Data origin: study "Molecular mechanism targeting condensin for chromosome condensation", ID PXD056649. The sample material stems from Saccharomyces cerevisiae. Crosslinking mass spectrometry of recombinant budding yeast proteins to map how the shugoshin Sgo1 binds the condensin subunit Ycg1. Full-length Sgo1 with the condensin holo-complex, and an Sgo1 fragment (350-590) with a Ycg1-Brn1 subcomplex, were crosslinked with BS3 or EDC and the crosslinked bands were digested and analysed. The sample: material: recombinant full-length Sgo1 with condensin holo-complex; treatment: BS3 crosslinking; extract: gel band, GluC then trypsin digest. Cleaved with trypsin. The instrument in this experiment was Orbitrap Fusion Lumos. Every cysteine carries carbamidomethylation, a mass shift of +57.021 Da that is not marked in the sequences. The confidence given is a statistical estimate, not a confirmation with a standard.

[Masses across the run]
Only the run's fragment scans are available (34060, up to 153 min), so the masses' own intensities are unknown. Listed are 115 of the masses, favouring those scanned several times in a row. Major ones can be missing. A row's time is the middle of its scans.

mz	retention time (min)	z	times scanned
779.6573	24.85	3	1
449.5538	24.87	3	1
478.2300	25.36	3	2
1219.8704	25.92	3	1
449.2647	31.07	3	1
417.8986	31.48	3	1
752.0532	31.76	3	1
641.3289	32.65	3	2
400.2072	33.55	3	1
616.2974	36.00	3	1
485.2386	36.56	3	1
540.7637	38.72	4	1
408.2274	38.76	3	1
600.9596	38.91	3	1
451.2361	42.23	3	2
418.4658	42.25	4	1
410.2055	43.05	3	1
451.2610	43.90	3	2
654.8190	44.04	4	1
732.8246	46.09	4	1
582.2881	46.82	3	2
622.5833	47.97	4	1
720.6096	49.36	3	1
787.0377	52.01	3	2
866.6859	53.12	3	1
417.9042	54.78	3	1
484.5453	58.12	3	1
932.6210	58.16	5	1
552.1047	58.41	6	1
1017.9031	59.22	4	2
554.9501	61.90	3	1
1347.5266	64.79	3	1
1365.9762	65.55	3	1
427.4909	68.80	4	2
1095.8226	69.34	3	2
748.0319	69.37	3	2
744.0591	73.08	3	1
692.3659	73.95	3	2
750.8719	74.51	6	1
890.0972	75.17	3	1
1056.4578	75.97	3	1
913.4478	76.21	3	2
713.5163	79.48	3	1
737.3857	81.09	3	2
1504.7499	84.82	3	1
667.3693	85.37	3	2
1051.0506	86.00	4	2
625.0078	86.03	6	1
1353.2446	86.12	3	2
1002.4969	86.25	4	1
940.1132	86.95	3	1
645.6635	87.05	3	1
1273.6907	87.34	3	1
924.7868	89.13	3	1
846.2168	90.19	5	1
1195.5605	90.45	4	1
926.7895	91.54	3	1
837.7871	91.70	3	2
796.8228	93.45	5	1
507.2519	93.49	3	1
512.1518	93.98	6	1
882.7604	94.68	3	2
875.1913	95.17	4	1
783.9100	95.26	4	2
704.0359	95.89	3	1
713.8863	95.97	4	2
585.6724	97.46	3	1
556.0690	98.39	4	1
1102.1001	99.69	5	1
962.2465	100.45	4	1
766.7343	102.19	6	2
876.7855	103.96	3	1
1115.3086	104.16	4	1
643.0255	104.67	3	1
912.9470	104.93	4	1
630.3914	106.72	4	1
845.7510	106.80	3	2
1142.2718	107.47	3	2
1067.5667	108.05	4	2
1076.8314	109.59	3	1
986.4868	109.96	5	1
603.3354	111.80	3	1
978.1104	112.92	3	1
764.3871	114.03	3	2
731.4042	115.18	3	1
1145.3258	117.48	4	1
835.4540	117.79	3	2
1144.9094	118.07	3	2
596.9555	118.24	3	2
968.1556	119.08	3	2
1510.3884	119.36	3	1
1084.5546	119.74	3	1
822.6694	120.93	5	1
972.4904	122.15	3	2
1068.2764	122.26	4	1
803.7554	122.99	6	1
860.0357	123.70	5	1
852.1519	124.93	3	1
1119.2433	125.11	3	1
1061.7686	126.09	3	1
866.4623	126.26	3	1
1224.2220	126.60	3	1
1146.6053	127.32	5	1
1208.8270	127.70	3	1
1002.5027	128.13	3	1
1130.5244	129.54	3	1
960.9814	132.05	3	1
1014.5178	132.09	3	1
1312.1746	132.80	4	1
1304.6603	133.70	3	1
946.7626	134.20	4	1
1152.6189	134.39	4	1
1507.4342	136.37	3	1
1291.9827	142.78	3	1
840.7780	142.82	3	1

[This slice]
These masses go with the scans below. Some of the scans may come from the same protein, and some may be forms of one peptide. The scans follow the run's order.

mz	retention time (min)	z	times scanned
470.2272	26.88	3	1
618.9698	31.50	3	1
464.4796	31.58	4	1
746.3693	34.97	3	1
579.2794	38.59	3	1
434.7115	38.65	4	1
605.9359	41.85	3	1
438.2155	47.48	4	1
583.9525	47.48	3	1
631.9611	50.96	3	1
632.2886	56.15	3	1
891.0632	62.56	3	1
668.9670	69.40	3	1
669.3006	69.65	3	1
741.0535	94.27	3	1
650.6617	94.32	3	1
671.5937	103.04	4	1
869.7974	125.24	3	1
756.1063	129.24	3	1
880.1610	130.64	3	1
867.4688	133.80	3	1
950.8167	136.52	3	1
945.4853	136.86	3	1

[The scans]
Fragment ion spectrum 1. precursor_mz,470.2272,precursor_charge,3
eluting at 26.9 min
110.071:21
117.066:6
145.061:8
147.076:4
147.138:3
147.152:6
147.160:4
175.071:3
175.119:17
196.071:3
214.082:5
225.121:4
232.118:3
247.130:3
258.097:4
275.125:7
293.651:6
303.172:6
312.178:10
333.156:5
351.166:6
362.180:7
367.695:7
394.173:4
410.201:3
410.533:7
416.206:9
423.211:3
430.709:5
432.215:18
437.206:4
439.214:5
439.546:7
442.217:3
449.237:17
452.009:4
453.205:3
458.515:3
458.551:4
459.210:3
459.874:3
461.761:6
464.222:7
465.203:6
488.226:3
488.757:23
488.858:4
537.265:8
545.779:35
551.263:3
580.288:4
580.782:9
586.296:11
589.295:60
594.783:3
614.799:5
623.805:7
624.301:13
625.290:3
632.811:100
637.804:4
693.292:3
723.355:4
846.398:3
Possible identities:
  GSSSNIEEHHRR: 0.99
Source protein: Oxysterol-binding protein homolog 3 (OSH3, P38713)
Fragment ions:
y_1 +R 175.119
y_4^2 +HHR 303.172
y_5^2 +E 367.695
y_6^2 +E 432.215
y_7^2 +I 488.757
y_8^2 +N 545.779
y_9^2 +S 589.295
y_10^2 +S 632.811
b_2 +GS 145.061
y_6-NH3 846.398
y_6-H2O^2 423.211
y_8-NH3^2 537.265
y_9-H2O^2 580.288
y_9-NH3^2 580.782
y_10-H2O^2 623.805
y_10-NH3^2 624.301
b_3-H2O 214.082
a_2 117.066
precursor-H2O^3 464.222
int(SS-CO) 147.076
int(SS) 175.071
int(HH-CO) 247.130
int(HH) 275.125
H immonium 110.071

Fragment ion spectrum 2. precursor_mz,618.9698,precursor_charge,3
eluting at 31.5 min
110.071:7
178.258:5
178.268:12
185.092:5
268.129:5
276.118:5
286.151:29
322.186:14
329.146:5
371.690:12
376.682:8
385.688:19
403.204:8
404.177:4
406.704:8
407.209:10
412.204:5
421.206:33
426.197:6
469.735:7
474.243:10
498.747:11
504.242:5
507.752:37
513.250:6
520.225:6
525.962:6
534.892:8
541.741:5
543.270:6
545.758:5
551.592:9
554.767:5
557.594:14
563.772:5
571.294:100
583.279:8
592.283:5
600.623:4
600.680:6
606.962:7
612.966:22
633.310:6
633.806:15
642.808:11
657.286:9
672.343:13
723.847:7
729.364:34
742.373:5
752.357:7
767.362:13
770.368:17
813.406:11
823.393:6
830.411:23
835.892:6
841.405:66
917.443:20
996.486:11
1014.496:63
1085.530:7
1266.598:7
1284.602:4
Possible identities:
  LAHSHSHAPSTGTPAGGNR: 0.99
Source protein: Ubiquitin ligase-binding protein BUL1 (BUL1, P48524)
Fragment ions:
y_4 403.204
y_5 +A 474.243
y_6 +P 571.294
y_6^2 286.151
y_7 +T 672.343
y_8 +G 729.364
y_9 +T 830.411
y_10 +S 917.443
y_11 +P 1014.496
y_11^2 507.752
y_12 +A 1085.530
y_12^2 543.270
y_15^2 +HSH 723.847
y_16^2 +S 767.362
y_17^2 +H 835.892
y_17^3 557.594
b_3 +LAH 322.186
b_6 +SHS 633.310
b_7 +H 770.368
b_7^2 385.688
b_8 +A 841.405
b_8^2 421.206
b_9^2 +P 469.735
b_10^2 +S 513.250
b_11^2 +T 563.772
b_12^2 +G 592.283
b_13 +T 1284.602
b_13^2 642.808
y_9-H2O^2 406.704
y_11-H2O 996.486
y_11-H2O^2 498.747
b_7-H2O 752.357
b_7-H2O^2 376.682
b_8-H2O 823.393
b_8-H2O^2 412.204
b_10-H2O^2 504.242
b_11-H2O^2 554.767
b_12-H2O^2 583.279
b_13-H2O 1266.598
b_13-H2O^2 633.806
a_7 742.373
a_8 813.406
precursor-H2O^3 612.966
int(PS) 185.092
H immonium 110.071

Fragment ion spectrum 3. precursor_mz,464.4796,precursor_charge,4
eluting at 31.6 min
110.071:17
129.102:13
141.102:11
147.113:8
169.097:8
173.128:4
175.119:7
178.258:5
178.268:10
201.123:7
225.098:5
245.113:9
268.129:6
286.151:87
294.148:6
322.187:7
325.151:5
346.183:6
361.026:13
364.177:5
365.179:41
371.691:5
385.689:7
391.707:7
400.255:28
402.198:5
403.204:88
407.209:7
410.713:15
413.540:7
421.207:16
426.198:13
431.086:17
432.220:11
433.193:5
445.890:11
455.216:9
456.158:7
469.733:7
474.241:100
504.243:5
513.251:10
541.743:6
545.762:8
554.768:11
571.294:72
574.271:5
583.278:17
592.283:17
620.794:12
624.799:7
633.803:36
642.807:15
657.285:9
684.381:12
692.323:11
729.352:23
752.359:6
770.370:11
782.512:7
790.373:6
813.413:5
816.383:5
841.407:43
The same neutral mass as scan 2, in a different charge state and at about the same time. Recurring here: scan 2's b_9^2, b_10^2, b_12^2, b_13^2, y_4, y_5, y_6 and y_6^2.
Possible identities:
  LAHSHSHAPSTGTPAGGNR: 0.99
Source protein: Ubiquitin ligase-binding protein BUL1 (BUL1, P48524)
Fragment ions:
y_1 +R 175.119
y_3 +GN 346.183
y_4 +G 403.204
y_5 +A 474.241
y_6 +P 571.294
y_6^2 286.151
b_3 +LAH 322.187
b_7 770.370
b_7^2 385.689
b_8 +A 841.407
b_8^2 421.207
b_9^2 +P 469.733
b_10^2 +S 513.251
b_12^2 +TG 592.283
b_13^2 +T 642.807
b_7-H2O 752.359
b_10-H2O^2 504.243
b_11-H2O^2 554.768
b_12-H2O^2 583.278
b_13-H2O^2 633.803
a_8 813.413
int(AP-CO) 141.102
int(AP) 169.097
int(HS) 225.098
int(AHSH) 433.193
H immonium 110.071

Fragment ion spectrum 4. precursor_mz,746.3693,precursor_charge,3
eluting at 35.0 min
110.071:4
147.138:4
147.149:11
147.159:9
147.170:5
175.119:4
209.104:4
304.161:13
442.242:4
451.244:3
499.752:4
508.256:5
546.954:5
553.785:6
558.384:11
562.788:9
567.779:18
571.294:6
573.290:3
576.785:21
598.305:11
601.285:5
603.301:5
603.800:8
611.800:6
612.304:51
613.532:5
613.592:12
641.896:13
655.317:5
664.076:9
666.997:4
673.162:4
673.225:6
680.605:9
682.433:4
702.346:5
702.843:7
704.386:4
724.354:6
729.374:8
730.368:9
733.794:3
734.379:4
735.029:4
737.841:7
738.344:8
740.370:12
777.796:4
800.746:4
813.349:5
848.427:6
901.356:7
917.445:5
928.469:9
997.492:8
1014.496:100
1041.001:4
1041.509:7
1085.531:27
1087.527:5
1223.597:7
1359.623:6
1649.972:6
Relative to scan 3, this peptide measures about 382.20 Da heavier. Recurring here: that scan's y_1 and y_6. Shifted by that mass, divided by the ion's charge: scan 3's b_3 to 704.386 (b_6 here), b_7^2 to 576.785 (b_10^2 here), b_8 to 1223.597 (b_11 here), b_8^2 to 612.304 (b_11^2 here).
Possible identities:
  RPELAHSHSHAPSTGTPAGGNR: 0.90
Source protein: Ubiquitin ligase-binding protein BUL1 (BUL1, P48524)
Fragment ions:
y_1 +R 175.119
y_6 571.294
y_10 917.445
y_11 +P 1014.496
y_12 +A 1085.531
y_13^2 +H 611.800
y_14^2 +S 655.317
y_21^2 1041.001
b_6 704.386
b_8 +SH 928.469
b_9^2 +S 508.256
b_10^2 +H 576.785
b_11 +A 1223.597
b_11^2 612.304
b_9-H2O 997.492
b_10-H2O^2 567.779
b_11-H2O^2 603.301
precursor-H2O^3 740.370
int(AH) 209.104
H immonium 110.071
y_21^2+i 1041.509

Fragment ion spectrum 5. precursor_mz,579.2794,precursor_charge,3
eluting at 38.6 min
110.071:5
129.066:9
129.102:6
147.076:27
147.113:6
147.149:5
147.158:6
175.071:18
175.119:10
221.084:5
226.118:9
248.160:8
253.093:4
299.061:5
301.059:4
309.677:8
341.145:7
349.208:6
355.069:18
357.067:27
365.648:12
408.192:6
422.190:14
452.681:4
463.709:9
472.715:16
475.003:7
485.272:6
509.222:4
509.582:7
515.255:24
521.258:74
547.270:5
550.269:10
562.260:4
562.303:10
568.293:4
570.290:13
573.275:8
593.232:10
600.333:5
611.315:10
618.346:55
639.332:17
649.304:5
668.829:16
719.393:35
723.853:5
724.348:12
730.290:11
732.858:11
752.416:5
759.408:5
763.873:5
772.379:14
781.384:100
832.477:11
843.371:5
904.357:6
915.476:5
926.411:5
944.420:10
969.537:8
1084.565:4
Possible identities:
  SSPQDHDHLTPTATTK: 0.99
Source protein: Oxysterol-binding protein homolog 3 (OSH3, P38713)
Fragment ions:
y_1 +K 147.113
y_2 +T 248.160
y_3 +T 349.208
y_6 +PTA 618.346
y_6^2 309.677
y_7 +T 719.393
y_8 +L 832.477
y_9 +H 969.537
y_9^2 485.272
y_10 +D 1084.565
y_11^2 +H 611.315
y_12^2 +D 668.829
y_13^2 +Q 732.858
y_14^2 +P 781.384
y_14^3 521.258
y_15^3 +S 550.269
b_2 +SS 175.071
b_8 904.357
b_8^2 452.681
b_9^2 +L 509.222
y_1-H2O 129.102
y_6-H2O 600.333
y_13-H2O^2 723.853
y_13-NH3^2 724.348
y_14-H2O^2 772.379
a_2 147.076
precursor-H2O^3 573.275
int(PQ) 226.118
int(DH) 253.093
int(PQD) 341.145
int(PQDHD) 593.232
int(PQDHDH) 730.290
H immonium 110.071

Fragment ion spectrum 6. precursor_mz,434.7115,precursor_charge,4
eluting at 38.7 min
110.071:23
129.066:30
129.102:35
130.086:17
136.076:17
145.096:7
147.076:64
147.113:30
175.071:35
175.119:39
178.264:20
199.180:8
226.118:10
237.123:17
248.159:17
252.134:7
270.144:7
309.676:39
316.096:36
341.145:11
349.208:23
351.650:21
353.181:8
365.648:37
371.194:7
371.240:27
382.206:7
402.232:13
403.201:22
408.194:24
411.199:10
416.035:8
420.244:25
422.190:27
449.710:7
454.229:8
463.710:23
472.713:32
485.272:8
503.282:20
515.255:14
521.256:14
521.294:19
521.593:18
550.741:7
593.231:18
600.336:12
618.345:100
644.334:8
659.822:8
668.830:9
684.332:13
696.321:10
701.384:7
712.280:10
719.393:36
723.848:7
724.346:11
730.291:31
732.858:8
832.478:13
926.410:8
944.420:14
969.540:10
The same neutral mass as scan 5, in a different charge state and at about the same time. Shared peaks include scan 5's y_6^2, y_7, y_8, y_9, y_9^2, y_12^2, y_13^2 and y_14^3.
Possible identities:
  SSPQDHDHLTPTATTK: 0.99
Source protein: Oxysterol-binding protein homolog 3 (OSH3, P38713)
Fragment ions:
y_1 +K 147.113
y_2 +T 248.159
y_3 +T 349.208
y_4 +A 420.244
y_5 +T 521.294
y_6 +P 618.345
y_6^2 309.676
y_7 +T 719.393
y_8 +L 832.478
y_9 +H 969.540
y_9^2 485.272
y_12^2 +DHD 668.830
y_13^2 +Q 732.858
y_14^3 +P 521.256
b_2 +SS 175.071
y_1-H2O 129.102
y_1-NH3 130.086
y_4-H2O 402.232
y_5-H2O 503.282
y_6-H2O 600.336
y_7-H2O 701.384
y_12-H2O^2 659.822
y_13-H2O^2 723.848
y_13-NH3^2 724.346
b_10-H2O^2 550.741
a_2 147.076
int(PQ) 226.118
int(PTA-H2O) 252.134
int(PTA) 270.144
int(PQD) 341.145
int(TPTA) 371.194
int(PQDHD) 593.231
int(PQDHDH) 730.291
H immonium 110.071
y_14^3+i 521.593

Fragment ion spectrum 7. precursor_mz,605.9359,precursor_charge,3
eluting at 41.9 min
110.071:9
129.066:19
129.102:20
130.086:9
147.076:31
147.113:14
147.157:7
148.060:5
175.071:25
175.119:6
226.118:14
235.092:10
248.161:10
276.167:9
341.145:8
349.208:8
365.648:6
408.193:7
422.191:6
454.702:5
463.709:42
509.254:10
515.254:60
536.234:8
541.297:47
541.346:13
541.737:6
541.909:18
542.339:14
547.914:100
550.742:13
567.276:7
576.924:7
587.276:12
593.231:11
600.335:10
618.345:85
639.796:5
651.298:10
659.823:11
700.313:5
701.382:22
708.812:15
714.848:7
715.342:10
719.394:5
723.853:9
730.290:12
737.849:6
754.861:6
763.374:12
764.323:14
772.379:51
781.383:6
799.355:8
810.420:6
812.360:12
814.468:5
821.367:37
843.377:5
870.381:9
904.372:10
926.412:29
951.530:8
Relative to scan 6, this peptide measures about 79.97 Da heavier. Recurring here: scan 6's b_2, y_1, y_2, y_3 and y_6. Shifted by that mass, divided by the ion's charge: that scan's y_7 to 799.355, y_12^2 to 708.812, y_14^3 to 547.914.
Possible identities:
  SSPQDHDHLT(ph)PTATTK: 0.95
Source protein: Oxysterol-binding protein homolog 3 (OSH3, P38713)
Fragment ions:
y_1 +K 147.113
y_2 +T 248.161
y_3 +T 349.208
y_6 +PTA 618.345
y_7 +T(ph) 799.355
y_11^2 651.298
y_12^2 +D 708.812
y_14^2 +PQ 821.367
y_14^3 547.914
y_15^3 +S 576.924
b_2 +SS 175.071
y_1-H2O 129.102
y_1-NH3 130.086
y_6-H2O 600.335
y_7-H3PO4 701.382
y_8-H3PO4 814.468
y_9-H3PO4 951.530
y_12-H3PO4^2 659.823
y_13-H3PO4^2 723.853
y_13-NH3^2 764.323
y_14-H3PO4^2 772.379
y_14-H2O^2 812.360
b_10-H3PO4^2 550.742
a_2 147.076
int(PQ) 226.118
int(PQD) 341.145
int(PQDHD) 593.231
int(PQDHDH) 730.290
H immonium 110.071

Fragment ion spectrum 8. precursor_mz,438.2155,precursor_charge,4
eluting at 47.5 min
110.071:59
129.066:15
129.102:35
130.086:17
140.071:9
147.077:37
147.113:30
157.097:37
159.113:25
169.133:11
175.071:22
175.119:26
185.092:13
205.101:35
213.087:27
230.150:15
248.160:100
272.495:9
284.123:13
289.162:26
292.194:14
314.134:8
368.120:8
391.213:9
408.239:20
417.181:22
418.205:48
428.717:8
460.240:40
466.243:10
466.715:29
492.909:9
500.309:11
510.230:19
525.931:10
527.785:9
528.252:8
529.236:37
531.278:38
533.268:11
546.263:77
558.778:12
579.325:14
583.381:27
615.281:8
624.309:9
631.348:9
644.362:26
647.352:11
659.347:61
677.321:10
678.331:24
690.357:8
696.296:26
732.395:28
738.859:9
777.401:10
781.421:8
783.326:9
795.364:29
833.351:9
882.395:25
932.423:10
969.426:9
Possible identities:
  SSVDDHASAVHIAPDTK: 0.99
Source protein: Oxysterol-binding protein homolog 3 (OSH3, P38713)
Fragment ions:
y_1 +K 147.113
y_2 +T 248.160
y_4 +PD 460.240
y_5 +A 531.278
y_6 +I 644.362
y_7 +H 781.421
y_7^2 391.213
y_14^2 738.859
y_14^3 492.909
y_15^3 +V 525.931
b_2 +SS 175.071
b_10 969.426
y_1-H2O 129.102
y_1-NH3 130.086
y_2-H2O 230.150
a_2 147.077
int(APD) 284.123
int(PDT) 314.134
int(DDH) 368.120
H immonium 110.071

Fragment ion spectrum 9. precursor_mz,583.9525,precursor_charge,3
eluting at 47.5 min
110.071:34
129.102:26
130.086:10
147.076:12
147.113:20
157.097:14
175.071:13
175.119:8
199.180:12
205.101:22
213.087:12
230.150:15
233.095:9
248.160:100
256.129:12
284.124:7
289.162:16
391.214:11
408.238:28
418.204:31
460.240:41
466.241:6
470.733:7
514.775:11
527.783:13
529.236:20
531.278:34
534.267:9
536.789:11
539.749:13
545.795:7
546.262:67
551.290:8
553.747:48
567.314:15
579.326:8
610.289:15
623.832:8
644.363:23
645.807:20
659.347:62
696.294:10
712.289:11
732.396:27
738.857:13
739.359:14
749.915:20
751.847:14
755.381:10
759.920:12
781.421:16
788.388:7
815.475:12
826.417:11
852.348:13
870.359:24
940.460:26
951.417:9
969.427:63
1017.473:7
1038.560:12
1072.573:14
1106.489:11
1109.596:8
Same neutral mass as scan 8, in a different charge state and at about the same time. Recurring here: scan 8's y_1, y_2, y_4, y_5, y_6, y_7, y_7^2 and y_14^2.
Possible identities:
  SSVDDHASAVHIAPDTK: 0.99
Source protein: Oxysterol-binding protein homolog 3 (OSH3, P38713)
Fragment ions:
y_1 +K 147.113
y_2 +T 248.160
y_4 +PD 460.240
y_5 +A 531.278
y_6 +I 644.363
y_7 +H 781.421
y_7^2 391.214
y_10 +SAV 1038.560
y_11 +A 1109.596
y_12^2 +H 623.832
y_14^2 +DD 738.857
y_15^2 +V 788.388
b_2 +SS 175.071
b_7 712.289
b_9 +SA 870.359
b_10 +V 969.427
b_11 +H 1106.489
b_11^2 553.747
b_12^2 +I 610.289
b_13^2 +A 645.807
b_15^2 +PD 751.847
y_1-H2O 129.102
y_1-NH3 130.086
y_2-H2O 230.150
b_3-H2O 256.129
b_9-H2O 852.348
b_10-H2O 951.417
a_2 147.076
int(PD) 213.087
int(APD) 284.124
H immonium 110.071
y_14^2+i 739.359

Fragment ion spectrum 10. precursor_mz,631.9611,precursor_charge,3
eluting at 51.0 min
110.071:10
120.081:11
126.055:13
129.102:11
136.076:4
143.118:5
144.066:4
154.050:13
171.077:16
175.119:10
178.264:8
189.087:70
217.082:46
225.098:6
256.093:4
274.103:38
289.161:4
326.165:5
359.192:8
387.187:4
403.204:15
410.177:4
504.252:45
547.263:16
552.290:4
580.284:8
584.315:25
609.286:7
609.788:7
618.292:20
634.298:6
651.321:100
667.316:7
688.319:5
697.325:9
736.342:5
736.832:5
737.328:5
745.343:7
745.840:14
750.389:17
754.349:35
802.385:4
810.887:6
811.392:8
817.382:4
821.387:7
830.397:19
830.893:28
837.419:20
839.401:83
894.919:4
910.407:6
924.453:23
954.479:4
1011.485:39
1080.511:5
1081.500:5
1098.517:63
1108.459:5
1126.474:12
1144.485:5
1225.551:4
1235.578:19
Possible identities:
  SEGLNGTHSSSSVFTNNR: 0.99
Source protein: Oxysterol-binding protein homolog 3 (OSH3, P38713)
Fragment ions:
y_1 +R 175.119
y_2 +N 289.161
y_3 +N 403.204
y_4 +T 504.252
y_5 +F 651.321
y_5^2 326.165
y_6 +V 750.389
y_7 +S 837.419
y_8 +S 924.453
y_9 +S 1011.485
y_10 +S 1098.517
y_11 +H 1235.578
y_11^2 618.292
y_13^2 +GT 697.325
y_14^2 +N 754.349
y_15^2 +L 810.887
y_16^2 +G 839.401
b_2 +SE 217.082
b_3 +G 274.103
b_4 +L 387.187
b_12 1144.485
y_5-NH3 634.298
y_10-H2O 1080.511
y_10-NH3 1081.500
y_11-H2O^2 609.286
y_13-H2O^2 688.319
y_14-H2O^2 745.343
y_14-NH3^2 745.840
y_16-H2O^2 830.397
y_16-NH3^2 830.893
y_17-H2O^2 894.919
b_3-H2O 256.093
b_12-H2O 1126.474
b_13-H2O 1225.551
b_15-H2O^2 737.328
a_2 189.087
a_4 359.192
int(HS) 225.098
int(NGTH) 410.177
H immonium 110.071
F immonium 120.081
y_11-H2O^2+i 609.788
y_15^2+i 811.392

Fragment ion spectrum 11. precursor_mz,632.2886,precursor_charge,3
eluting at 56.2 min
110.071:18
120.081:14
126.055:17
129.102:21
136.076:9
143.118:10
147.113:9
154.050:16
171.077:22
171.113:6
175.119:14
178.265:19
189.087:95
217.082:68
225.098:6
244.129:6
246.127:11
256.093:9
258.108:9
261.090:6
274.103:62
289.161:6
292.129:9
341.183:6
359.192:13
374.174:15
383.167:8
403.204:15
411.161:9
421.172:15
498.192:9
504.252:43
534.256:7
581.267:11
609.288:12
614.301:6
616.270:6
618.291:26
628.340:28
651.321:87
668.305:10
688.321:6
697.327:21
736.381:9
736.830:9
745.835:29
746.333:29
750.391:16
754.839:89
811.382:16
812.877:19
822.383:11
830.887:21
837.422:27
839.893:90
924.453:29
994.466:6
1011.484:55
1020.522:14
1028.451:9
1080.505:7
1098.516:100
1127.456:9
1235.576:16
Relative to scan 10, the neutral mass is about 0.98 Da heavier. The peaks in common include that scan's y_6, y_7, y_8, y_9, y_10, y_11, y_11^2 and y_13^2. Moved by the same mass, divided by the ion's charge: scan 10's y_14^2 to 754.839, y_15^2 to 811.382, y_16^2 to 839.893.
Possible identities:
  SEGLN(deam)GTHSSSSVFTNNR: 0.99
Source protein: Oxysterol-binding protein homolog 3 (OSH3, P38713)
Fragment ions:
y_1 +R 175.119
y_2 +N 289.161
y_3 +N 403.204
y_4 +T 504.252
y_5 +F 651.321
y_6 +V 750.391
y_7 +S 837.422
y_8 +S 924.453
y_9 +S 1011.484
y_10 +S 1098.516
y_11 +H 1235.576
y_11^2 618.291
y_13^2 +GT 697.327
y_14^2 +N(deam) 754.839
y_15^2 +L 811.382
y_16^2 +G 839.893
b_2 +SE 217.082
b_3 +G 274.103
y_9-NH3 994.466
y_10-H2O 1080.505
y_11-H2O^2 609.288
y_13-H2O^2 688.321
y_14-H2O^2 745.835
y_14-NH3^2 746.333
y_16-H2O^2 830.887
b_3-H2O 256.093
b_12-H2O 1127.456
a_2 189.087
int(GL-CO) 143.118
int(GL) 171.113
int(HS) 225.098
int(GTHS) 383.167
int(N(deam)GTH) 411.161
H immonium 110.071
F immonium 120.081

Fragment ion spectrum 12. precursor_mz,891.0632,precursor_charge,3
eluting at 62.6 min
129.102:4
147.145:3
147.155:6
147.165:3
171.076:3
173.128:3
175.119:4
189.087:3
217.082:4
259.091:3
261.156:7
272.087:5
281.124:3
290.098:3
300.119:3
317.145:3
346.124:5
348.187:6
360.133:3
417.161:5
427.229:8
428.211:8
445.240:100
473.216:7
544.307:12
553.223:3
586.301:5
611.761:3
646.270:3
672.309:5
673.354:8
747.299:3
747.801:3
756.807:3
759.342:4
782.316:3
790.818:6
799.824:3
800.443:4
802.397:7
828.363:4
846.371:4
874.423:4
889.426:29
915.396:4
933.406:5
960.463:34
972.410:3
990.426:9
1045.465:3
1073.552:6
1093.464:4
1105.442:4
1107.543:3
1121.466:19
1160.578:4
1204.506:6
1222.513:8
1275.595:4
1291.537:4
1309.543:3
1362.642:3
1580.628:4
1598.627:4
Possible identities:
  VSSFNHSSSGMTSSDSLASEEVPSNK: 0.99
Source protein: Oxysterol-binding protein homolog 3 (OSH3, P38713)
Fragment ions:
y_2 +NK 261.156
y_3 +S 348.187
y_4 +P 445.240
y_5 +V 544.307
y_6 +E 673.354
y_7 +E 802.397
y_8 +S 889.426
y_9 +A 960.463
y_10 +L 1073.552
y_11 +S 1160.578
y_12 +D 1275.595
y_13 +S 1362.642
b_6 672.309
b_7 +S 759.342
b_8 +S 846.371
b_9 +S 933.406
b_10 +G 990.426
b_11 +M 1121.466
b_12 +T 1222.513
b_12^2 611.761
b_13 +S 1309.543
b_16 +SDS 1598.627
b_16^2 799.824
y_1-H2O 129.102
y_4-H2O 427.229
y_4-NH3 428.211
b_8-H2O 828.363
b_9-H2O 915.396
b_10-H2O 972.410
b_12-H2O 1204.506
b_13-H2O 1291.537
b_13-H2O^2 646.270
b_15-H2O^2 747.299
b_16-H2O 1580.628
b_16-H2O^2 790.818
int(TS-H2O) 171.076
int(TS) 189.087
int(SE) 217.082
int(EE) 259.091
int(SSD-H2O) 272.087
int(SSD) 290.098
int(SEE) 346.124
int(ASEE) 417.161
b_15-H2O^2+i 747.801

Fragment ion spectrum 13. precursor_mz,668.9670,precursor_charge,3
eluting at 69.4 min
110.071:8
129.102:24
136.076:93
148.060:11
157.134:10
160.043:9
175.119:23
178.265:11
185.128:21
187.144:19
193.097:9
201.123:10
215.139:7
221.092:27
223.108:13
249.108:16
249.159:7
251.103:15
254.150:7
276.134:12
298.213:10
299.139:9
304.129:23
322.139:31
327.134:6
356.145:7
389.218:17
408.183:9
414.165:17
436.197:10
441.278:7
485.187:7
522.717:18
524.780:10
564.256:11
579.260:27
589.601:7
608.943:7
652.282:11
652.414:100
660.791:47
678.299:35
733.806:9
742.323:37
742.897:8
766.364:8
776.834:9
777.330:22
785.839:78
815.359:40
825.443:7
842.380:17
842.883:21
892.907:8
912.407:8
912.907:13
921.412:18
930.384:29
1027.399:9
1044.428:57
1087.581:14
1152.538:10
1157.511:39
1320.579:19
Possible identities:
  YGTLSYYLNDHNQTCR: 0.99
Source protein: Oxysterol-binding protein homolog 3 (OSH3, P38713)
Fragment ions:
y_1 +R 175.119
y_3 +TC 436.197
y_4 +Q 564.256
y_5 +N 678.299
y_6 +H 815.359
y_6^2 408.183
y_7 +D 930.384
y_8 +N 1044.428
y_8^2 522.717
y_9 +L 1157.511
y_9^2 579.260
y_10 +Y 1320.579
y_10^2 660.791
y_11^2 +Y 742.323
y_12^2 +S 785.839
y_13^2 +L 842.380
y_14^2 +T 892.907
y_15^2 +G 921.412
b_2 +YG 221.092
b_3 +T 322.139
y_8-NH3 1027.399
y_10-NH3^2 652.282
y_11-NH3^2 733.806
y_12-NH3^2 777.330
y_15-H2O^2 912.407
y_15-NH3^2 912.907
b_3-H2O 304.129
b_13-NH3^2 776.834
a_2 193.097
int(TL-CO) 187.144
int(LS) 201.123
int(TL) 215.139
int(SY-CO) 223.108
int(SY) 251.103
int(YY-CO) 299.139
int(YY) 327.134
int(SYY) 414.165
H immonium 110.071
Y immonium 136.076
y_13^2+i 842.883

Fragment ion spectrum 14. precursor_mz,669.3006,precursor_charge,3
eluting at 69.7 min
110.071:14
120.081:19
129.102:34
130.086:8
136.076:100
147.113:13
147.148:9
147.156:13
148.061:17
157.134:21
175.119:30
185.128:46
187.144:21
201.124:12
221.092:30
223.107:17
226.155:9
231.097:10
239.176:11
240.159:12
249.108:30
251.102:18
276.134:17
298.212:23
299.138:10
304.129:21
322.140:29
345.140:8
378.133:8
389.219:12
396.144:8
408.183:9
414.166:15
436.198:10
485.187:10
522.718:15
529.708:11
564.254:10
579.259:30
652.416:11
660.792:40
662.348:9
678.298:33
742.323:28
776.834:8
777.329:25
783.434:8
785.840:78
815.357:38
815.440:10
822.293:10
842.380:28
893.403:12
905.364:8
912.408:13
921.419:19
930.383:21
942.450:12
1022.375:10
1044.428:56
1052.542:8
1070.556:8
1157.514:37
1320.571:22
Possible identities:
  YGTLSYYLNDHNQTCR at M+1: 0.99
Source protein: Oxysterol-binding protein homolog 3 (OSH3, P38713)
Fragment ions:
y_1 +R 175.119
y_3 +TC 436.198
y_4 +Q 564.254
y_5 +N 678.298
y_6 +H 815.357
y_6^2 408.183
y_7 +D 930.383
y_8 +N 1044.428
y_8^2 522.718
y_9 +L 1157.514
y_9^2 579.259
y_10 +Y 1320.571
y_10^2 660.792
y_11^2 +Y 742.323
y_12^2 +S 785.840
y_13^2 +L 842.380
y_15^2 +GT 921.419
b_2 +YG 221.092
b_3 +T 322.140
y_12-NH3^2 777.329
y_15-H2O^2 912.408
b_3-H2O 304.129
b_13-NH3^2 776.834
int(LS) 201.124
int(SY-CO) 223.107
int(SY) 251.102
int(SYY) 414.166
H immonium 110.071
Y immonium 136.076

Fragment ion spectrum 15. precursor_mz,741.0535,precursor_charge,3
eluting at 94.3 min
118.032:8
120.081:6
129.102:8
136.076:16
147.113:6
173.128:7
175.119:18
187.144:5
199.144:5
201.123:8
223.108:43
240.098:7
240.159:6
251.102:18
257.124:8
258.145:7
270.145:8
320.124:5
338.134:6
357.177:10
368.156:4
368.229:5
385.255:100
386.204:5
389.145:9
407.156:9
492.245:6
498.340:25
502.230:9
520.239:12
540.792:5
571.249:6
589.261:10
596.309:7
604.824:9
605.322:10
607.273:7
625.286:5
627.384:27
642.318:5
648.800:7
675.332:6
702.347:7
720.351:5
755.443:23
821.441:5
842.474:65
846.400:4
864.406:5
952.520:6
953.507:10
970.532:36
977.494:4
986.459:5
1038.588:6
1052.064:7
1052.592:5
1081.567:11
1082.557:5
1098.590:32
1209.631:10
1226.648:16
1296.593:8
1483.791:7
Possible identities:
  SYSSLSISGIQQQSQEIPLR: 0.99
Source protein: Oxysterol-binding protein homolog 3 (OSH3, P38713)
Fragment ions:
y_1 +R 175.119
y_3 +PL 385.255
y_4 +I 498.340
y_5 +E 627.384
y_6 +Q 755.443
y_7 +S 842.474
y_8 +Q 970.532
y_9 +Q 1098.590
y_10 +Q 1226.648
y_13 +SGI 1483.791
b_2 +SY 251.102
b_3 +S 338.134
b_6 +SLS 625.286
y_3-NH3 368.229
y_8-H2O 952.520
y_8-NH3 953.507
y_9-NH3 1081.567
y_9-H2O^2 540.792
y_10-NH3 1209.631
y_10-H2O^2 604.824
b_3-H2O 320.124
b_4-H2O 407.156
b_5-H2O 520.239
b_6-H2O 607.273
b_7-H2O 720.351
b_9-H2O 864.406
b_10-H2O 977.494
a_2 223.108
int(SL-CO) 173.128
int(SL) 201.123
int(QQ) 257.124
int(ISG) 258.145
int(SGIQ) 386.204
Y immonium 136.076
y_10-H2O^2+i 605.322

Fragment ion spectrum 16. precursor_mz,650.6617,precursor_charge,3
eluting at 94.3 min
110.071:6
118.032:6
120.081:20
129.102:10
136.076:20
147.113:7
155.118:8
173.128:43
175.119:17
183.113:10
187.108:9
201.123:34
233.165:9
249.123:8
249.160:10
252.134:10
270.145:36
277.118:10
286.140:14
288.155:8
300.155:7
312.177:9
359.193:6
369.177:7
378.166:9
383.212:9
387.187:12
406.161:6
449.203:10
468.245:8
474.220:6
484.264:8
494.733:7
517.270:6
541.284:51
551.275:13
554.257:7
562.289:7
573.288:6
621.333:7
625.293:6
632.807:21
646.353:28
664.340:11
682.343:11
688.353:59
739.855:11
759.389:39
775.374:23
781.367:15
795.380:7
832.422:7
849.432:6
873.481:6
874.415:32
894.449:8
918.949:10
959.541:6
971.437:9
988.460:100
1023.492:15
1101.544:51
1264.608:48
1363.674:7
Possible identities:
  LSSLADVYINDAFGTAHR: 0.99
Source protein: Phosphoglycerate kinase (PGK1, P00560)
Fragment ions:
y_1 +R 175.119
y_2 +H 312.177
y_3 +A 383.212
y_4 +T 484.264
y_5 +G 541.284
y_6 +F 688.353
y_7 +A 759.389
y_8 +D 874.415
y_9 +N 988.460
y_9^2 494.733
y_10 +I 1101.544
y_10^2 551.275
y_11 +Y 1264.608
y_11^2 632.807
y_12 +V 1363.674
y_12^2 682.343
y_13^2 +D 739.855
y_14^2 +A 775.374
y_17^2 +SSL 918.949
b_2 +LS 201.123
b_3 +S 288.155
b_8 849.432
y_9-NH3 971.437
b_2-H2O 183.113
b_3-H2O 270.145
a_2 173.128
int(ADV) 286.140
int(LAD) 300.155
int(SSLA) 359.193
int(DVY) 378.166
int(SLAD) 387.187
int(ADVY) 449.203
H immonium 110.071
F immonium 120.081
Y immonium 136.076

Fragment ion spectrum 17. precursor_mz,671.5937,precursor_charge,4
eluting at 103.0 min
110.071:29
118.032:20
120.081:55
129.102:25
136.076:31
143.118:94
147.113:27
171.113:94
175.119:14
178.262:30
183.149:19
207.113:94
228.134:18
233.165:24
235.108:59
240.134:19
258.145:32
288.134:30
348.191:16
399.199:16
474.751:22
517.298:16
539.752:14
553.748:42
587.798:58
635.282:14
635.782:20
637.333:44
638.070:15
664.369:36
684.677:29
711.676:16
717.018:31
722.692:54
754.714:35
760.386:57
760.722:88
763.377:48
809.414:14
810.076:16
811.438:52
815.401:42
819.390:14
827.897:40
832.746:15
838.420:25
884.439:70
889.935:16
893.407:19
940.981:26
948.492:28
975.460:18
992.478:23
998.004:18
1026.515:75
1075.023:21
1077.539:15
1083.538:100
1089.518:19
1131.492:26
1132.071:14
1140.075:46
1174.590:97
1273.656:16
Possible identities:
  VASFLNGNIIEHDVPEHFFGELAK: 0.99
Source protein: Elongation factor 3A (YEF3, P16521)
Fragment ions:
y_1 +K 147.113
y_5 517.298
y_6 +F 664.369
y_7 +F 811.438
y_8 +H 948.492
y_8^2 474.751
y_9 +E 1077.539
y_10 +P 1174.590
y_10^2 587.798
y_11 +V 1273.656
y_11^2 637.333
y_13^2 +HD 763.377
y_14^2 +E 827.897
y_15^2 +I 884.439
y_16^2 +I 940.981
y_17^2 +N 998.004
y_18^2 +G 1026.515
y_18^3 684.677
y_19^2 +N 1083.538
y_19^3 722.692
y_20^2 +L 1140.075
y_20^3 760.386
y_21^3 +F 809.414
y_22^3 +S 838.420
b_2 +VA 171.113
b_3 +S 258.145
y_1-H2O 129.102
y_14-NH3^2 819.390
b_3-H2O 240.134
b_19-H2O^2 1075.023
a_2 143.118
int(SF-CO) 207.113
int(LN) 228.134
int(SF) 235.108
int(SFL) 348.191
int(LNGN) 399.199
H immonium 110.071
F immonium 120.081
y_20^3+i 760.722

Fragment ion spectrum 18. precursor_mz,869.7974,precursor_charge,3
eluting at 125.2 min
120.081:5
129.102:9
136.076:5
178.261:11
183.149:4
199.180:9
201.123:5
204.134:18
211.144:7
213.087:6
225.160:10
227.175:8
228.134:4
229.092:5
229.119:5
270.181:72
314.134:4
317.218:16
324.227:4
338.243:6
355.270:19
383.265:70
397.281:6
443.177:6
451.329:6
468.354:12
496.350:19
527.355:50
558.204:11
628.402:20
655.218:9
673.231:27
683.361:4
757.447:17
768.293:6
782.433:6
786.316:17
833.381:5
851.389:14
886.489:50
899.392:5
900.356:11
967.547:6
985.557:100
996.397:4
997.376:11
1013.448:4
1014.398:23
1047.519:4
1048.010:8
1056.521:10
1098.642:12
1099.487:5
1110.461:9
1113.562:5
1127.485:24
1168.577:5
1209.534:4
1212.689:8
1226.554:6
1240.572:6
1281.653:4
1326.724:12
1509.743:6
Possible identities:
  GVIILPDTEDDINNIVEETPLLGK: 0.99
Source protein: Oxysterol-binding protein homolog 3 (OSH3, P38713)
Fragment ions:
y_2 +GK 204.134
y_3 +L 317.218
y_5 +PL 527.355
y_6 +T 628.402
y_7 +E 757.447
y_8 +E 886.489
y_9 +V 985.557
y_10 +I 1098.642
y_11 +N 1212.689
y_12 +N 1326.724
y_19^2 1056.521
b_3 +GVI 270.181
b_4 +I 383.265
b_5 +L 496.350
b_11 1168.577
b_12 +I 1281.653
b_14 +NN 1509.743
y_9-H2O 967.547
y_19-H2O^2 1047.519
y_19-NH3^2 1048.010
a_2 129.102
a_4 355.270
a_5 468.354
int(LP-CO) 183.149
int(II-CO) 199.180
int(DI-CO) 201.123
int(LP) 211.144
int(PD) 213.087
int(II) 227.175
int(IN) 228.134
int(NN) 229.092
int(DI) 229.119
int(PDT) 314.134
int(ILP) 324.227
int(PDTE) 443.177
int(PDTED) 558.204
int(PDTEDD) 673.231

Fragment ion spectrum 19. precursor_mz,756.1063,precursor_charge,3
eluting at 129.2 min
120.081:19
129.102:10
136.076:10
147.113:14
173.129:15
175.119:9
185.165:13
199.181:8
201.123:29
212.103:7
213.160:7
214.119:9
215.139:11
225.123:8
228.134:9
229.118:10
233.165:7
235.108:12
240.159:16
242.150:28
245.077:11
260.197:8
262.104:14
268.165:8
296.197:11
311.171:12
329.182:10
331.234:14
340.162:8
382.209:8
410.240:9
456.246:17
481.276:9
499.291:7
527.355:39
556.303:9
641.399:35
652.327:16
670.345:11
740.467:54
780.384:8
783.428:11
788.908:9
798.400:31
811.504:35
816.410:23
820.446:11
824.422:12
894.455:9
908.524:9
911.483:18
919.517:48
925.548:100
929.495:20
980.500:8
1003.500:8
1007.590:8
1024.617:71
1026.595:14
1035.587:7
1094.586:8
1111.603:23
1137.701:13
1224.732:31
Possible identities:
  IQSVASETLISIVNAVNPVAIK: 0.99
Source protein: Elongation factor 3A (YEF3, P16521)
Fragment ions:
y_1 +K 147.113
y_2 +I 260.197
y_3 +A 331.234
y_5 +PV 527.355
y_6 +N 641.399
y_7 +V 740.467
y_8 +A 811.504
y_9 +N 925.548
y_10 +V 1024.617
y_11 +I 1137.701
y_12 +S 1224.732
b_2 +IQ 242.150
b_3 +S 329.182
b_5 +VA 499.291
b_8 +SET 816.410
b_9 +L 929.495
y_1-H2O 129.102
y_9-NH3 908.524
y_10-NH3 1007.590
b_2-NH3 225.123
b_3-H2O 311.171
b_4-H2O 410.240
b_5-H2O 481.276
b_8-H2O 798.400
b_9-H2O 911.483
b_11-H2O 1111.603
int(IS-CO) 173.129
int(IV-CO) 185.165
int(IS) 201.123
int(NP) 212.103
int(IV) 213.160
int(VN) 214.119
int(TL) 215.139
int(PVA) 268.165
int(AVNP) 382.209

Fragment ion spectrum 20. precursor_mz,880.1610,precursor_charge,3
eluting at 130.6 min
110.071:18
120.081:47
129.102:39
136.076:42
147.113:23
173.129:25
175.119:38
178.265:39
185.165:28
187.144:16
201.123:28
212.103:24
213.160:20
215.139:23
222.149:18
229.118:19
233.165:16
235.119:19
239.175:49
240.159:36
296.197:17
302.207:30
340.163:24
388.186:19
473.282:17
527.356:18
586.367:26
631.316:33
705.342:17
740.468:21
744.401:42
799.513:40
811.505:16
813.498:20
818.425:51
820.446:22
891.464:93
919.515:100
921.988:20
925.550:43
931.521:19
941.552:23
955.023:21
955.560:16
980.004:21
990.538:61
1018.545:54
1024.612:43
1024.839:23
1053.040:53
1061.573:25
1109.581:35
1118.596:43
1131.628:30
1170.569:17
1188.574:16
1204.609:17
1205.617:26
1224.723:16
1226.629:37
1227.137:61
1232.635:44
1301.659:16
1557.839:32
Against scan 19, the neutral mass is about 372.16 Da heavier. The peaks in common include that scan's y_1, y_5, y_7, y_8, y_9, y_10 and y_12. Moved by the same mass: scan 19's b_8 to 1188.574 (b_11 here), b_9 to 1301.659 (b_12 here).
Possible identities:
  DKEIQSVASETLISIVNAVNPVAIK: 0.90
Source protein: Elongation factor 3A (YEF3, P16521)
Fragment ions:
y_1 +K 147.113
y_5 527.356
y_7 +VN 740.468
y_8 +A 811.505
y_9 +N 925.550
y_10 +V 1024.612
y_12 +SI 1224.723
b_11 1188.574
b_12 +L 1301.659
y_1-H2O 129.102
b_4-NH3^2 235.119
b_11-H2O 1170.569
b_19-H2O^2 990.538

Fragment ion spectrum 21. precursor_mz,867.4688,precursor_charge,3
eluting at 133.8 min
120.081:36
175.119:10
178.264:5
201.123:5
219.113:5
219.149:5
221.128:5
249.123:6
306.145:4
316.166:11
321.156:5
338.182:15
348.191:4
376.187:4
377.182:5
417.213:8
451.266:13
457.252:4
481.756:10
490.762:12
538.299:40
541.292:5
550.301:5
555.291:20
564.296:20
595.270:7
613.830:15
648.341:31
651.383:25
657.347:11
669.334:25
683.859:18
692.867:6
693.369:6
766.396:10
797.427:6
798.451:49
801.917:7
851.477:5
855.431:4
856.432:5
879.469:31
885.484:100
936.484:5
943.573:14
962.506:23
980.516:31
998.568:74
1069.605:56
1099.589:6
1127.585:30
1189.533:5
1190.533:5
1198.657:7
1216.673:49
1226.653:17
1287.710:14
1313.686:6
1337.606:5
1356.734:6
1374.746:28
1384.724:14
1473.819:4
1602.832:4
Possible identities:
  ATQRPDPITFVSAFAISFLSIYR: 0.99
Source protein: Oxysterol-binding protein homolog 3 (OSH3, P38713)
Fragment ions:
y_1 +R 175.119
y_2 +Y 338.182
y_3 +I 451.266
y_4 +S 538.299
y_5 +L 651.383
y_6 +F 798.451
y_7 +S 885.484
y_8 +I 998.568
y_9 +A 1069.605
y_10 +F 1216.673
y_11 +A 1287.710
y_12 +S 1374.746
y_13 +V 1473.819
b_4 457.252
b_6 +PD 669.334
b_8 +PI 879.469
b_9 +T 980.516
b_9^2 490.762
b_10 +F 1127.585
b_10^2 564.296
b_11 +V 1226.653
b_11^2 613.830
b_12 +S 1313.686
b_12^2 657.347
b_13 +A 1384.724
b_13^2 692.867
b_15 +FA 1602.832
b_15^2 801.917
y_2-NH3 321.156
y_10-H2O 1198.657
y_12-H2O 1356.734
b_9-H2O 962.506
b_9-H2O^2 481.756
b_10-H2O^2 555.291
b_12-H2O^2 648.341
b_13-H2O^2 683.859
a_8 851.477
a_10 1099.589
int(IS) 201.123
int(AF) 219.113
int(TF-CO) 221.128
int(TF) 249.123
int(SAF) 306.145
int(TFV) 348.191
int(SAFA) 377.182
F immonium 120.081
b_13^2+i 693.369

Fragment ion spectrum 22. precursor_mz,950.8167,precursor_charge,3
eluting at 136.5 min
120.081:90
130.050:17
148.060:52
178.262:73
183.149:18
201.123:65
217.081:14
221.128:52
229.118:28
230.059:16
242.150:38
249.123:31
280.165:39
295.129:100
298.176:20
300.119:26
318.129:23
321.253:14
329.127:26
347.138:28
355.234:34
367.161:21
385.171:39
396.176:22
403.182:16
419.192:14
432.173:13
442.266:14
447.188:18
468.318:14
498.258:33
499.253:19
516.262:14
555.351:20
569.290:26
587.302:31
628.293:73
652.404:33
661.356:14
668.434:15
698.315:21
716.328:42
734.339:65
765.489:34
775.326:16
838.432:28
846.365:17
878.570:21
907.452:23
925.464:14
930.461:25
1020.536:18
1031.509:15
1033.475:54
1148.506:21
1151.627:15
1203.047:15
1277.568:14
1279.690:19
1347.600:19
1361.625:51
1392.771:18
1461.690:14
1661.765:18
Possible identities:
  DLSSIAM(ox)PVTSNEPISILQLISETFE: 0.99
Source protein: Oxysterol-binding protein homolog 3 (OSH3, P38713)
Fragment ions:
y_1 +E 148.060
y_2 +F 295.129
y_3 +T 396.176
y_11 1279.690
y_12 +I 1392.771
b_2 +DL 229.118
b_4 +SS 403.182
b_5 +I 516.262
b_6 +A 587.302
b_7 +M(ox) 734.339
b_9 +PV 930.461
b_10 +T 1031.509
b_13 +SNE 1361.625
y_1-H2O 130.050
b_4-H2O 385.171
b_5-H2O 498.258
b_6-H2O 569.290
b_7-H2O 716.328
a_2 201.123
int(SE) 217.081
int(TF-CO) 221.128
int(LQ) 242.150
int(TF) 249.123
int(PVT-H2O) 280.165
int(PVT) 298.176
int(SET-H2O) 300.119
int(SET) 318.129
int(ILQ) 355.234
int(TSNE) 432.173
int(SILQ) 442.266
int(ILQL) 468.318
int(PVTSN) 499.253
int(PVTSNE) 628.293
int(PISILQ) 652.404
F immonium 120.081

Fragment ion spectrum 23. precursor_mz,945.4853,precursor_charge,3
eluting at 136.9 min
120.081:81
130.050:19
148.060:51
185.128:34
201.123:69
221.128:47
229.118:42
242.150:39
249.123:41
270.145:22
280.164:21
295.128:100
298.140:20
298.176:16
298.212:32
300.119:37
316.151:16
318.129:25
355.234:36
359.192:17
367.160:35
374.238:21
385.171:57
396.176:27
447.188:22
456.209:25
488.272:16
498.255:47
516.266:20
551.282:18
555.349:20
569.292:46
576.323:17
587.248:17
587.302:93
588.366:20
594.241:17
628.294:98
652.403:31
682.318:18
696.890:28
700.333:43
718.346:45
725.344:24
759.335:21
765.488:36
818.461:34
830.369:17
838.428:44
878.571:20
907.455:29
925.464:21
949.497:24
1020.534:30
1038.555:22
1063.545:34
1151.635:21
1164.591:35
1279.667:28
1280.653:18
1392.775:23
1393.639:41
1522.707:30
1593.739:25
Against scan 22, the neutral mass is about 15.99 Da lighter. Shared peaks include that scan's b_2, b_5, b_6, y_1, y_2, y_3, y_11 and y_12. Shifted by that mass: that scan's b_7 to 718.346.
Possible identities:
  DLSSIAMPVTSNEPISILQLISETFE: 0.90
Source protein: Oxysterol-binding protein homolog 3 (OSH3, P38713)
Fragment ions:
y_1 +E 148.060
y_2 +F 295.128
y_3 +T 396.176
y_6 +ISE 725.344
y_7 +L 838.428
y_11 1279.667
y_12 +I 1392.775
b_2 +DL 229.118
b_3 +S 316.151
b_5 +SI 516.266
b_6 +A 587.302
b_7 +M 718.346
y_1-H2O 130.050
y_5-H2O 594.241
b_3-H2O 298.140
b_4-H2O 385.171
b_5-H2O 498.255
b_6-H2O 569.292
b_7-H2O 700.333
a_2 201.123
a_5 488.272
int(IA) 185.128
int(TF-CO) 221.128
int(LQ) 242.150
int(TF) 249.123
int(PVT-H2O) 280.164
int(PVT) 298.176
int(SET-H2O) 300.119
int(SET) 318.129
int(ILQ) 355.234
int(SSIA) 359.192
int(PVTSNE) 628.294
int(PISILQ) 652.403
F immonium 120.081

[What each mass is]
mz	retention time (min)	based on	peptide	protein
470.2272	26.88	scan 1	GSSSNIEEHHRR	OSH3
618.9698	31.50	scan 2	LAHSHSHAPSTGTPAGGNR	BUL1
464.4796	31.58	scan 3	LAHSHSHAPSTGTPAGGNR	BUL1
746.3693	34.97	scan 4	RPELAHSHSHAPSTGTPAGGNR	BUL1
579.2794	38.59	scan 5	SSPQDHDHLTPTATTK	OSH3
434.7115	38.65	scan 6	SSPQDHDHLTPTATTK	OSH3
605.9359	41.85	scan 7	SSPQDHDHLT(ph)PTATTK	OSH3
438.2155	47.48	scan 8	SSVDDHASAVHIAPDTK	OSH3
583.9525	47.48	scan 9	SSVDDHASAVHIAPDTK	OSH3
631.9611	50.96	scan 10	SEGLNGTHSSSSVFTNNR	OSH3
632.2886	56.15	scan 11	SEGLN(deam)GTHSSSSVFTNNR	OSH3
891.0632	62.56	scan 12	VSSFNHSSSGMTSSDSLASEEVPSNK	OSH3
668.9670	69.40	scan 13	YGTLSYYLNDHNQTCR	OSH3
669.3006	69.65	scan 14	YGTLSYYLNDHNQTCR at M+1	OSH3
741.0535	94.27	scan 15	SYSSLSISGIQQQSQEIPLR	OSH3
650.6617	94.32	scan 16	LSSLADVYINDAFGTAHR	PGK1
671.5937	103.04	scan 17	VASFLNGNIIEHDVPEHFFGELAK	YEF3
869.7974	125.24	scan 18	GVIILPDTEDDINNIVEETPLLGK	OSH3
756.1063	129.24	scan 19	IQSVASETLISIVNAVNPVAIK	YEF3
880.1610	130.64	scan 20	DKEIQSVASETLISIVNAVNPVAIK	YEF3
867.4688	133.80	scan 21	ATQRPDPITFVSAFAISFLSIYR	OSH3
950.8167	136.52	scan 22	DLSSIAM(ox)PVTSNEPISILQLISETFE	OSH3
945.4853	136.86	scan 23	DLSSIAMPVTSNEPISILQLISETFE	OSH3

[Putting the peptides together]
- Scans 1, 5, 6, 7, 8, 9, 10, 11, 12, 13, 14, 15, 18, 21, 22 and 23: 10 peptides of Oxysterol-binding protein homolog 3 (OSH3, P38713). These scans cover residues 45-61, 75-86, 106-125, 250-265, 343-358, 416-459, 525-548, 654-679 and 687-709 of its 996 residues.
- Scans 2, 3 and 4: 2 peptides of Ubiquitin ligase-binding protein BUL1 (BUL1, P48524). These scans cover residues 79-100 of its 976 residues.
- Scans 17, 19 and 20: 3 peptides of Elongation factor 3A (YEF3, P16521). These scans cover residues 33-56 and 103-127 of its 1044 residues.